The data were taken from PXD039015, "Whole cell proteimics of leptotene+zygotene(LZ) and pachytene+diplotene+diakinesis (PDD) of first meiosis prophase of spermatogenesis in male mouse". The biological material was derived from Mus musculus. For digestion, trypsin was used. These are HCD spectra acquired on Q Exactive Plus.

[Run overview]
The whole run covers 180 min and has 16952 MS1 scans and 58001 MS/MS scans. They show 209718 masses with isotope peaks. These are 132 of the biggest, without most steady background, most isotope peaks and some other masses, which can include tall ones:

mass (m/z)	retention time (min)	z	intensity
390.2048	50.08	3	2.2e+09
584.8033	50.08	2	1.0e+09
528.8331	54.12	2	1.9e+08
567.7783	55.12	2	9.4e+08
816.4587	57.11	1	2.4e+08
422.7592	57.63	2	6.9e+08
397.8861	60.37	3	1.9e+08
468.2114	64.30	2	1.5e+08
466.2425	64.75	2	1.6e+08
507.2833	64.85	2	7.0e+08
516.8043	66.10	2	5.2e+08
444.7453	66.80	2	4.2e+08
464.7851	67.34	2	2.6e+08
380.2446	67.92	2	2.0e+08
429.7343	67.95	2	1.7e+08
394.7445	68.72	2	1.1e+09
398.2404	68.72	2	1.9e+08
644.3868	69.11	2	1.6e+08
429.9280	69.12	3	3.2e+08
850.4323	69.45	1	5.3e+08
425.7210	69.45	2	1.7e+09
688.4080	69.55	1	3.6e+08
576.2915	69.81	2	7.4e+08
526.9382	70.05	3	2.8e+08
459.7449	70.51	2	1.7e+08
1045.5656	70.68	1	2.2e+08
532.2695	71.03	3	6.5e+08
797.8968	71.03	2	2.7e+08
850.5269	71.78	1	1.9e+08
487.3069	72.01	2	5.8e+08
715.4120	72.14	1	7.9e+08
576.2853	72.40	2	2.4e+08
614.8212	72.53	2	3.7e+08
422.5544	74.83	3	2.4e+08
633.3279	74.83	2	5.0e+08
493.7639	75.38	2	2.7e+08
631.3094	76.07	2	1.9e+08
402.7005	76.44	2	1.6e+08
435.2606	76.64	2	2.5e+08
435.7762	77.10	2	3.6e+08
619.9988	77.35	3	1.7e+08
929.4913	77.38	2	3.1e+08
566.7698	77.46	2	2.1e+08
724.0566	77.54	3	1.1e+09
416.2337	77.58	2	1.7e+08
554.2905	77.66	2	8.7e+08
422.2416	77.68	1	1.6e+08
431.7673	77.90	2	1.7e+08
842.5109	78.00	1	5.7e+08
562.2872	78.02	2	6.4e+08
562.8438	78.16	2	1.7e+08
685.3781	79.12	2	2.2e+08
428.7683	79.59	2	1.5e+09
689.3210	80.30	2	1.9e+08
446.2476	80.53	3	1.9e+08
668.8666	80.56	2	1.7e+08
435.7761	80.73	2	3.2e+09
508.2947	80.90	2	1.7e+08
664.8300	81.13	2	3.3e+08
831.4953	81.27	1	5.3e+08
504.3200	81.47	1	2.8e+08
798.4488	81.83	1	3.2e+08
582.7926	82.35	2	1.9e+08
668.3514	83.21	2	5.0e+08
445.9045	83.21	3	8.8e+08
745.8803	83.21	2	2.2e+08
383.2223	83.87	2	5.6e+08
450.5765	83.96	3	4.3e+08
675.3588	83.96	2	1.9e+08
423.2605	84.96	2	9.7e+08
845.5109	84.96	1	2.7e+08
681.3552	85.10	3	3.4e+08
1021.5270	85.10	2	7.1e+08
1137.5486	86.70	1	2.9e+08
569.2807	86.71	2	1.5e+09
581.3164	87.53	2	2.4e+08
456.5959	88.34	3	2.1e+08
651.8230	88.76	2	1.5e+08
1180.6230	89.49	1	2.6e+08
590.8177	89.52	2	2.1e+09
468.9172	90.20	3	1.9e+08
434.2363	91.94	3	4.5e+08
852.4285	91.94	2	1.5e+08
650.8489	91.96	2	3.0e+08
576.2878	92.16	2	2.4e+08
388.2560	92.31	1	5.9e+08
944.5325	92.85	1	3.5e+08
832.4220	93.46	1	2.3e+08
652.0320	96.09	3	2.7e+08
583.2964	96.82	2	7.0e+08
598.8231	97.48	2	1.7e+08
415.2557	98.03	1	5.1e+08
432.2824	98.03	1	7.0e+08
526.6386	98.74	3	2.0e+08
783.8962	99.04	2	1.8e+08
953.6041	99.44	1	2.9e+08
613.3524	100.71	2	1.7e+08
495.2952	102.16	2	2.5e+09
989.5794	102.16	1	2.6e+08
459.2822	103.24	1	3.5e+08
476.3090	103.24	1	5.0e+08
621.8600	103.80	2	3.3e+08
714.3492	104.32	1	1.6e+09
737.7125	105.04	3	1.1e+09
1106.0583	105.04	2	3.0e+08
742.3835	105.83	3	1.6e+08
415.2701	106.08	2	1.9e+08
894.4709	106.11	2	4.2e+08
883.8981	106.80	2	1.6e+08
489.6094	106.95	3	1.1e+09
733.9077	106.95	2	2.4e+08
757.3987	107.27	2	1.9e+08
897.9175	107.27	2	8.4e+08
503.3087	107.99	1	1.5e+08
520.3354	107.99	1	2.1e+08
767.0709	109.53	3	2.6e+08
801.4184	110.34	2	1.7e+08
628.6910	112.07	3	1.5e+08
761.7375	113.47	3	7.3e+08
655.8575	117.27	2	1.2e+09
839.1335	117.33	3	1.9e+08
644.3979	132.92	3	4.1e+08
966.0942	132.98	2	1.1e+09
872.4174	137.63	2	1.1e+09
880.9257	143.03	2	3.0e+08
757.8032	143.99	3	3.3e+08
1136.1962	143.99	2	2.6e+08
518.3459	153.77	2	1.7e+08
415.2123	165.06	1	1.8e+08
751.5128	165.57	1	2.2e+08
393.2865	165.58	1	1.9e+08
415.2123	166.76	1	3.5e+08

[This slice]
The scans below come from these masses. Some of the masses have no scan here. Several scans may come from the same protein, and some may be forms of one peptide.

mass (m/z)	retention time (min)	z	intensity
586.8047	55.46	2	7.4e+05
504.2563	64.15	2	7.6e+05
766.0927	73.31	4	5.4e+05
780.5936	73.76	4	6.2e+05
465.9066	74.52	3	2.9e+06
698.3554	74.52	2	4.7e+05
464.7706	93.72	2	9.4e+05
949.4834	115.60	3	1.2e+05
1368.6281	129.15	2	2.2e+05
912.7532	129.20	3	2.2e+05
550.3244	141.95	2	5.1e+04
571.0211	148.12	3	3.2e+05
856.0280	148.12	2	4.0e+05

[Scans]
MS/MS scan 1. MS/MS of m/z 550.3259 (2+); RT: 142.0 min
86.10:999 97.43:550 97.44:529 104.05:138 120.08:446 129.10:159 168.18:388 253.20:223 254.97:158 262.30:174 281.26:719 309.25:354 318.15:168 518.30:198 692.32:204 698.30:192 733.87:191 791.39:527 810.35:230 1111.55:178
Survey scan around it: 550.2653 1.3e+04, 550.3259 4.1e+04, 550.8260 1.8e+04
Annotated peaks: none
Putative peptide: unknown

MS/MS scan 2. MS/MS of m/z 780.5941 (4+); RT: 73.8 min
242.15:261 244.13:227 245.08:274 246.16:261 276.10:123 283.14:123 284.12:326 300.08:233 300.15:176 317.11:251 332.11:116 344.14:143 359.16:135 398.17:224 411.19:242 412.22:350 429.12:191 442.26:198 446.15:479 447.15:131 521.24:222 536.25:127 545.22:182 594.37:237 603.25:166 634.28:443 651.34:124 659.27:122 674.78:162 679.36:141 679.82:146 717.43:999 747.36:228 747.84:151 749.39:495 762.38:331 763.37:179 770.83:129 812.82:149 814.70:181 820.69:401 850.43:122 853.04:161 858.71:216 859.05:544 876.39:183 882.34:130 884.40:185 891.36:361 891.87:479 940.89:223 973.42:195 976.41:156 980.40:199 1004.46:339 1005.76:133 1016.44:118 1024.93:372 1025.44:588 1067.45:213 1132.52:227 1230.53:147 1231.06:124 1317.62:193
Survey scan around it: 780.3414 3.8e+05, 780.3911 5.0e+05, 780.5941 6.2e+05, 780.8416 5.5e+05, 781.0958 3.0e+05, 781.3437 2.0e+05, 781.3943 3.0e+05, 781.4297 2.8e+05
Annotated peaks:
246.16: y(2) +AR
980.40: y(9)
1067.45: y(10) +S
674.78: y(13)²⁺ +GSH
891.36: y(18)²⁺
940.89: y(19)²⁺ +V
976.41: y(20)²⁺ +A
1024.93: y(21)²⁺ +P
1230.53: y(25)²⁺
820.69: y(25)³⁺
858.71: y(26)³⁺ +N
317.11: b(3) +NSD
446.15: b(4) +E
545.22: b(5) +V
659.27: b(6) +N
882.34: y(18)-H2O²⁺
1016.44: y(21)-NH3²⁺
300.08: b(3)-NH3
429.12: b(4)-NH3
276.10: internal-SGM
283.14: internal-NPA
284.12: internal-PAD
332.11: internal-SDE
344.14: internal-DEV
398.17: internal-NPAD
412.22: internal-PADK
859.05: y(26)³⁺ iso1
1025.44: y(21)²⁺ iso1
Putative peptide: NSDEVNPADKPAVGTSGMGSHSSGSDMQEAR picked at isotope +1
Probability correct: 0.90
From: a variant or close relative of X-linked lymphocyte-regulated protein 5C (Xlr5c, Q9JJR2)

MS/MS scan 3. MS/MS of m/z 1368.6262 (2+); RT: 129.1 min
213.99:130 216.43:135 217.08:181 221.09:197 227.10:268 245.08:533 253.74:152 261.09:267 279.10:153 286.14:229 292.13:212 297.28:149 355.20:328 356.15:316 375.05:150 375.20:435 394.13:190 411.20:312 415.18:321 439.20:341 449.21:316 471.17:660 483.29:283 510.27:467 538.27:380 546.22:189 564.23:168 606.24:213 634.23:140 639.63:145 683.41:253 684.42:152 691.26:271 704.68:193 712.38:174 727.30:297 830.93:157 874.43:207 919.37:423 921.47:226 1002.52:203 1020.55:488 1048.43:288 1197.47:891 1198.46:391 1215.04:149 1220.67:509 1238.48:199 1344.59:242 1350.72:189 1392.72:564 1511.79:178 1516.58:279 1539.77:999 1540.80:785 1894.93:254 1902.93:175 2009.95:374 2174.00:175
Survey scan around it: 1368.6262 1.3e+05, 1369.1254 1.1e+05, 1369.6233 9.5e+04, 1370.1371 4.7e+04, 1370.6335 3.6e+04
Annotated peaks:
279.10: y(2) +EM
394.13: y(3) +D
564.23: y(5) +GL
727.30: y(6) +Y
1197.47: y(10)
1516.58: y(13) +GDF
221.09: b(2) +YG
292.13: b(3) +A
439.20: b(4) +F
538.27: b(5) +V
921.47: b(9)
1020.55: b(10) +V
1220.67: b(12) +TV
1392.72: b(14) +GD
1539.77: b(15) +F
1894.93: b(18) +PEE
2009.95: b(19) +D
261.09: y(2)-H2O
546.22: y(5)-H2O
874.43: b(17)-H2O²⁺
411.20: a(4)
510.27: a(5)
1511.79: a(15)
217.08: internal-ED-CO
227.10: internal-PE
245.08: internal-ED
286.14: internal-GLD
355.20: internal-PSAV
356.15: internal-PEE
375.20: internal-GAFV
415.18: internal-GLDE
449.21: internal-DYGL
471.17: internal-PEED
634.23: internal-PEEDY
691.26: internal-PEEDYG
Putative peptide: YGAFVKPSAVTVGDFPEEDYGLDEM
Probability correct: 0.99
From: Tubulin-folding cofactor B (Tbcb, Q9D1E6)

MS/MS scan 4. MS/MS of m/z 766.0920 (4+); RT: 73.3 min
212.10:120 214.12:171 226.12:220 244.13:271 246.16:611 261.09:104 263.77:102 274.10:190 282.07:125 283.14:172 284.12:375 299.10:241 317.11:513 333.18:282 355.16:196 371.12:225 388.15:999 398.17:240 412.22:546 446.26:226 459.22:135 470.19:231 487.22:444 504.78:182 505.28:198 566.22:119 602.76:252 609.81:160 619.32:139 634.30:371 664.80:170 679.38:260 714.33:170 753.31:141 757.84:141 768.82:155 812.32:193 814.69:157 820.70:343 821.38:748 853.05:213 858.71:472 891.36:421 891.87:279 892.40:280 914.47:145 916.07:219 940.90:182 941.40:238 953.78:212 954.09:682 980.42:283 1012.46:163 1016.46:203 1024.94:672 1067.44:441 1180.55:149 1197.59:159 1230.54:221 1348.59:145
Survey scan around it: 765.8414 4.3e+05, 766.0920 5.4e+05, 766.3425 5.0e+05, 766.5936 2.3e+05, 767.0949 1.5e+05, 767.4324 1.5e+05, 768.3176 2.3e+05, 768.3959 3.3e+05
Annotated peaks:
246.16: y(2) +AR
634.30: y(5) +MQE
980.42: y(9)
1067.44: y(10) +S
602.76: y(11)²⁺ +H
768.82: y(15)²⁺
812.32: y(16)²⁺ +S
891.36: y(18)²⁺ +GT
940.90: y(19)²⁺ +V
1024.94: y(21)²⁺ +PA
1230.54: y(25)²⁺
820.70: y(25)³⁺
858.71: y(26)³⁺ +N
953.78: y(29)³⁺ +DAV
317.11: b(3) +NSD
388.15: b(4) +A
487.22: b(5) +V
1012.46: b(10)
1180.55: b(12) +PA
299.10: b(3)-H2O
371.12: b(4)-NH3
470.19: b(5)-NH3
459.22: a(5)
212.10: internal-NP
214.12: internal-VN
244.13: internal-DK
274.10: internal-SDA
283.14: internal-NPA
284.12: internal-PAD
398.17: internal-NPAD
412.22: internal-PADK
941.40: y(19)²⁺ iso1
Putative peptide: NSDAVNPADKPAVGTSGMGSHSSGSDMQEAR picked at isotope +1
Probability correct: 0.98
From: X-linked lymphocyte-regulated protein 5C (Xlr5c, Q9JJR2)

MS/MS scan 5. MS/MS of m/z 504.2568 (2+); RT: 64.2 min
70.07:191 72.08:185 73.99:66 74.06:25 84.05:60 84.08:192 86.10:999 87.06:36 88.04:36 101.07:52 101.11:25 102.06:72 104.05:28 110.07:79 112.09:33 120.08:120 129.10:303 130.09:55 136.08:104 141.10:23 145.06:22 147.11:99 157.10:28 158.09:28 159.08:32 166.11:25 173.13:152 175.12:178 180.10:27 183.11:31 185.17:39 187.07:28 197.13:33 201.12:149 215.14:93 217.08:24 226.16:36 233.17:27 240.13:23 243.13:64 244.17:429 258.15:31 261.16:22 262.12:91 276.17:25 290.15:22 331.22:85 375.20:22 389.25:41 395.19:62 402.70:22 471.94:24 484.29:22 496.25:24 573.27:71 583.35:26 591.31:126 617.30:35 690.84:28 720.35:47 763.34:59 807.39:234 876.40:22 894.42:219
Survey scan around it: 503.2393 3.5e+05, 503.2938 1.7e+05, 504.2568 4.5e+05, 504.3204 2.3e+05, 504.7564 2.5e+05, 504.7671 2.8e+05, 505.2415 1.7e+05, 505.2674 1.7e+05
Annotated peaks:
175.12: y(1) +R
276.17: y(2) +T
389.25: y(3) +L
591.31: y(5) +SD
720.35: y(6) +E
807.39: y(7) +S
894.42: y(8) +S
201.12: b(2) +IS
158.09: y(1)-NH3
395.19: y(7)-H2O²⁺
183.11: b(2)-H2O
173.13: a(2)
197.13: internal-LT-H2O
215.14: internal-LT
217.08: internal-SE
74.06: imm. T
84.05: imm. E-H2O
86.10: imm. L/I
88.04: imm. D
102.06: imm. E
112.09: imm. R-NH3
Putative peptide: ISSESDLTR
Probability correct: 0.99
From: Protein TASOR 2 (Tasor2, Q5DTT3)

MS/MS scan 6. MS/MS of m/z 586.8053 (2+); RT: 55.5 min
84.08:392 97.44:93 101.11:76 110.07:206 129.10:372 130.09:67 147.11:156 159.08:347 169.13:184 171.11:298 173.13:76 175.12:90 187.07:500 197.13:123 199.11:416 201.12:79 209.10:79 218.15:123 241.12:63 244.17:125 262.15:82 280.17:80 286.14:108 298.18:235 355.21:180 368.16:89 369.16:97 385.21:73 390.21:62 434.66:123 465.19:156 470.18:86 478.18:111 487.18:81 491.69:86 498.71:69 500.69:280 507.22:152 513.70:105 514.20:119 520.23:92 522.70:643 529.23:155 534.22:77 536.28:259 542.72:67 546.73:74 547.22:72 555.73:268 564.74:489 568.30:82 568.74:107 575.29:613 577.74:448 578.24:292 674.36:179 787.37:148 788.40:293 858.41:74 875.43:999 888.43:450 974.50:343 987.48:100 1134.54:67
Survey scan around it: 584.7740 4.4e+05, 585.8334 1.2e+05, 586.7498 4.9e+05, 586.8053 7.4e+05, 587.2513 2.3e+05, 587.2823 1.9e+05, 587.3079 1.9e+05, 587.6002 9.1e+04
Annotated peaks:
175.12: y(1) +R
262.15: y(2) +S
390.21: y(3) +Q
575.29: y(5) +GQ
674.36: y(6) +V
788.40: y(7) +N
875.43: y(8) +S
974.50: y(9) +V
536.28: y(10)²⁺ +P
199.11: b(2) +TP
298.18: b(3) +V
385.21: b(4) +S
858.41: y(8)-NH3
280.17: b(3)-H2O
171.11: a(2)
Putative peptide: TPVSNVGQQSR
Probability correct: 0.99
From: Protein TASOR 2 (Tasor2, Q5DTT3)

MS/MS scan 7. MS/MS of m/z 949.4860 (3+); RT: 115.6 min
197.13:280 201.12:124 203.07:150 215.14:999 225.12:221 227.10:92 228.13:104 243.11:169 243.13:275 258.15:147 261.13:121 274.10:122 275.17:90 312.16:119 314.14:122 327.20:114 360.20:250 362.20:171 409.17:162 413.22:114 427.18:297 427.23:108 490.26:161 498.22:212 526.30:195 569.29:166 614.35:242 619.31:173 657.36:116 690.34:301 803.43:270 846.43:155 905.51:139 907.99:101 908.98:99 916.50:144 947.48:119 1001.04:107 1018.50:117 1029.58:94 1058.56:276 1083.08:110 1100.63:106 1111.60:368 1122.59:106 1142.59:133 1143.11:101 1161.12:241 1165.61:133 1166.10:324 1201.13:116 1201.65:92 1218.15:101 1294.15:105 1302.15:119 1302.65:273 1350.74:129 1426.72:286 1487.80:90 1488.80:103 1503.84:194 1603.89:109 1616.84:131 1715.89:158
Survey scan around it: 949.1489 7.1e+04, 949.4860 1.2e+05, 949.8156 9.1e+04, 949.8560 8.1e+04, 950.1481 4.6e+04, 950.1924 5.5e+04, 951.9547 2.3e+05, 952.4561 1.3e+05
Annotated peaks:
275.17: y(2) +QK
362.20: y(3) +S
490.26: y(4) +Q
619.31: y(5) +E
690.34: y(6) +A
803.43: y(7) +L
916.50: y(8) +L
1029.58: y(9) +L
1100.63: y(10) +A
1350.74: y(12) +SY
1487.80: y(13) +H
1616.84: y(14) +E
1715.89: y(15) +V
907.99: y(16)²⁺ +V
1001.04: y(18)²⁺ +SV
1165.61: y(21)²⁺ +SQN
1201.13: y(22)²⁺ +A
1302.15: y(24)²⁺ +SD
243.13: b(2) +EL
258.15: y(2)-NH3
225.12: b(2)-H2O
312.16: b(3)-H2O
427.18: b(4)-H2O
498.22: b(5)-H2O
215.14: a(2)
201.12: internal-LS
203.07: internal-SD
243.11: internal-QN
274.10: internal-SDA
1302.65: y(24)²⁺ iso1
1488.80: y(13) iso1
Putative peptide: ELSDASQNSVVVEHSYALLLAEQSQK picked at isotope +1
Probability correct: 0.95
From: Protein TASOR 2 (Tasor2, Q5DTT3)

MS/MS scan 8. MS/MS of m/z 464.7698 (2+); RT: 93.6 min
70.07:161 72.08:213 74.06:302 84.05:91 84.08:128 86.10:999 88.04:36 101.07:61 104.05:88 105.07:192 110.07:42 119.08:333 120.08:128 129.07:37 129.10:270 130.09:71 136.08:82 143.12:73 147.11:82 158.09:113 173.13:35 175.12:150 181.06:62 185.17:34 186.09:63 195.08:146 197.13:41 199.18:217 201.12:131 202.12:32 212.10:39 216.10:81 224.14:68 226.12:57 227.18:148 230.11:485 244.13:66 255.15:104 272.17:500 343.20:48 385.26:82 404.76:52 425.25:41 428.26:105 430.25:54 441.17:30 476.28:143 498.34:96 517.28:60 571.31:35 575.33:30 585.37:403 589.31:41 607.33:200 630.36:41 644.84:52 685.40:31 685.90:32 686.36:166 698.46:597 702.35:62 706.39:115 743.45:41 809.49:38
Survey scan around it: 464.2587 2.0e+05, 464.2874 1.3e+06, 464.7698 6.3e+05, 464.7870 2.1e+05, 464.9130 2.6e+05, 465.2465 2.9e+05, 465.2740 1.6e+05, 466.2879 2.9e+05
Annotated peaks:
147.11: y(1) +K
430.25: y(3) +PW
517.28: y(4) +S
630.36: y(5) +I
743.45: y(6) +L
186.09: b(2) +NA
129.10: y(1)-H2O
130.09: y(1)-NH3
158.09: a(2)
70.07: imm. P
84.08: imm. K-NH3
86.10: imm. L/I
Putative peptide: NALISPWK
Probability correct: 0.99
From: Protein TASOR 2 (Tasor2, Q5DTT3)
Looks chimeric with: TQLSLLPR/2 at m/z 464.29, with y(1) 175.12, b(2) 230.11, y(2) 272.17, b(3) 343.20, y(3) 385.26, y(4) 498.34, y(5) 585.37, y(6) 698.46

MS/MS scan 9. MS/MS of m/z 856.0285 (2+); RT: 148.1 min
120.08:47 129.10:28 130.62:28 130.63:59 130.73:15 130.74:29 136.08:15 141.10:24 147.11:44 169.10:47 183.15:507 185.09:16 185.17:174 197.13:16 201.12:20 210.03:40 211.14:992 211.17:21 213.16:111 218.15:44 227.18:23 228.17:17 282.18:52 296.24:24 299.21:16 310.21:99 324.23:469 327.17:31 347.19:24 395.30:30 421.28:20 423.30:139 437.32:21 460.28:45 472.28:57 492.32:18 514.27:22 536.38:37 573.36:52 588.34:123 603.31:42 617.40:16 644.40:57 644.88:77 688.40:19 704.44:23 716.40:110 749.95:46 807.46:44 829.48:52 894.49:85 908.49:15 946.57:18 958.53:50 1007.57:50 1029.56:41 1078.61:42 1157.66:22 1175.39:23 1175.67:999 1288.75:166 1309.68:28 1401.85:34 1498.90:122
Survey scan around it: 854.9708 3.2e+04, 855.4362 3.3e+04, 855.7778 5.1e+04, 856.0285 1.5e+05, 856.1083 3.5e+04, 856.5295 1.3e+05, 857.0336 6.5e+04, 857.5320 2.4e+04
Annotated peaks:
147.11: y(1) +K
218.15: y(2) +A
347.19: y(3) +E
460.28: y(4) +L
573.36: y(5) +L
644.40: y(6) +A
807.46: y(7) +Y
894.49: y(8) +S
1007.57: y(9) +L
1078.61: y(10) +A
1175.67: y(11) +P
588.34: y(11)²⁺
1288.75: y(12) +L
644.88: y(12)²⁺
1401.85: y(13) +I
1498.90: y(14) +P
749.95: y(14)²⁺
213.16: b(2) +VI
310.21: b(3) +P
423.30: b(4) +I
536.38: b(5) +L
129.10: y(1)-H2O
201.12: y(2)-NH3
1157.66: y(11)-H2O
185.17: a(2)
395.30: a(4)
141.10: internal-PA-CO
169.10: internal-PA
183.15: internal-IP-CO
211.14: internal-IP
227.18: internal-IL
282.18: internal-LPA
324.23: internal-IPI
421.28: internal-PILP
437.32: internal-IPIL
492.32: internal-PILPA
603.31: internal-PALSYA
136.08: imm. Y
Putative peptide: VIPILPALSYALLEAK
Probability correct: 0.99
From: Protein TASOR 2 (Tasor2, Q5DTT3)

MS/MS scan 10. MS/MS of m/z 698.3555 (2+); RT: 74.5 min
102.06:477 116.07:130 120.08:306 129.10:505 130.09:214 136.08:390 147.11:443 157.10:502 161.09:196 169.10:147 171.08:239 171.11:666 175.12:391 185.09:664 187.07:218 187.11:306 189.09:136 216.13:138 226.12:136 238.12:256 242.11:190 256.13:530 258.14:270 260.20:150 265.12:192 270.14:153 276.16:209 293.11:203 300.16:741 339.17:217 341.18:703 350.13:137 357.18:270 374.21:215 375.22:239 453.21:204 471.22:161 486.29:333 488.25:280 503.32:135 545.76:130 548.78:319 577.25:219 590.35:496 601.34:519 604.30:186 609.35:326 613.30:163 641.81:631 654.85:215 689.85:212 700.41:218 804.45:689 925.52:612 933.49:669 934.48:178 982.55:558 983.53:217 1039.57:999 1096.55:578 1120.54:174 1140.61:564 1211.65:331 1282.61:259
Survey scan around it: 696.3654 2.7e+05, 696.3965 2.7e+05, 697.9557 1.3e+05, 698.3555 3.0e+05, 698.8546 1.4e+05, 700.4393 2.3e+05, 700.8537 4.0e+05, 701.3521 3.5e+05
Annotated peaks:
147.11: y(1) +K
276.16: y(2) +E
375.22: y(3) +V
503.32: y(4) +K
590.35: y(5) +S
804.45: y(7) +DV
933.49: y(8) +E
1096.55: y(9) +Y
548.78: y(9)²⁺
613.30: y(10)²⁺ +E
1282.61: y(11) +G
641.81: y(11)²⁺
171.11: b(2) +LG
300.16: b(3) +E
1120.54: b(10)
129.10: y(1)-H2O
130.09: y(1)-NH3
258.14: y(2)-H2O
486.29: y(4)-NH3
604.30: y(10)-H2O²⁺
350.13: internal-GEY
102.06: imm. E
136.08: imm. Y
Putative peptide: LGEYEDVSKVEK
Probability correct: 0.99
From: Tubulin-folding cofactor B (Tbcb, Q9D1E6)

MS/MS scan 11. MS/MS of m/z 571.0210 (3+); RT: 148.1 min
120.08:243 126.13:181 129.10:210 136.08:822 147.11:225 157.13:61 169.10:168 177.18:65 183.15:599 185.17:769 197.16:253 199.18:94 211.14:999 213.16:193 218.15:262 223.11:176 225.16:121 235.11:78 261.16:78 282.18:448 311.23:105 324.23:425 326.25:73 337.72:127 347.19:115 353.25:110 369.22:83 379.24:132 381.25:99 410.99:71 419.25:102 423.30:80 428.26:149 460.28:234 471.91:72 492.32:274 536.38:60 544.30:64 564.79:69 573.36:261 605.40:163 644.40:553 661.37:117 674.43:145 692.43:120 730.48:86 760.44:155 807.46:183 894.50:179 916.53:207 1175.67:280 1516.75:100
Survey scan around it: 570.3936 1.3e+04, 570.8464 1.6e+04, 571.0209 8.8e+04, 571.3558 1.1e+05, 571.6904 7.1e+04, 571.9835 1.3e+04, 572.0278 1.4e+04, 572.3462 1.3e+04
Same neutral mass as scan 9, in a different charge state and at about the same time. Shared peaks include scan 9's y(2), y(3), y(4), y(5), y(6), y(7), y(8) and y(11).
Annotated peaks:
147.11: y(1) +K
218.15: y(2) +A
347.19: y(3) +E
460.28: y(4) +L
573.36: y(5) +L
644.40: y(6) +A
807.46: y(7) +Y
894.50: y(8) +S
1175.67: y(11) +PAL
213.16: b(2) +VI
423.30: b(4) +PI
536.38: b(5) +L
129.10: y(1)-H2O
185.17: a(2)
282.18: internal-LPA
324.23: internal-IPI
369.22: internal-PALS
492.32: internal-PILPA
605.40: internal-PILPAL
136.08: imm. Y
Putative peptide: VIPILPALSYALLEAK
Probability correct: 0.99
From: Protein TASOR 2 (Tasor2, Q5DTT3)

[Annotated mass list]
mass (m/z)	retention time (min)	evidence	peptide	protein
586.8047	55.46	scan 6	TPVSNVGQQSR	Tasor2
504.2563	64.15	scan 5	ISSESDLTR	Tasor2
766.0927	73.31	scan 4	NSDAVNPADKPAVGTSGMGSHSSGSDMQEAR picked at isotope +1	Xlr5c
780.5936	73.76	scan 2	NSDEVNPADKPAVGTSGMGSHSSGSDMQEAR picked at isotope +1	a variant or close relative of Xlr5c
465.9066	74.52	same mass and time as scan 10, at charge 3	LGEYEDVSKVEK	Tbcb
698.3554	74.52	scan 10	LGEYEDVSKVEK	Tbcb
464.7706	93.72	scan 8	NALISPWK	Tasor2
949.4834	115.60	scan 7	ELSDASQNSVVVEHSYALLLAEQSQK picked at isotope +1	Tasor2
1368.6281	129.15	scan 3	YGAFVKPSAVTVGDFPEEDYGLDEM	Tbcb
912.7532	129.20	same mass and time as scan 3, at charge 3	YGAFVKPSAVTVGDFPEEDYGLDEM	Tbcb
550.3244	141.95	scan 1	unlabelled	-
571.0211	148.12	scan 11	VIPILPALSYALLEAK	Tasor2
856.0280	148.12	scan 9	VIPILPALSYALLEAK	Tasor2

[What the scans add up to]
- Scans 2 and 4: 2 peptides of X-linked lymphocyte-regulated protein 5C (Xlr5c, Q9JJR2) or of its close relatives.
- Scans 3 and 10: 2 peptides of Tubulin-folding cofactor B (Tbcb, Q9D1E6). These scans cover residues 95-106 and 220-244 of its 244 residues.
- Scans 5, 6, 7, 8, 9 and 11: 5 peptides of Protein TASOR 2 (Tasor2, Q5DTT3). These scans cover residues 15-22, 177-192, 600-608, 634-659 and 1302-1312 of its 2382 residues.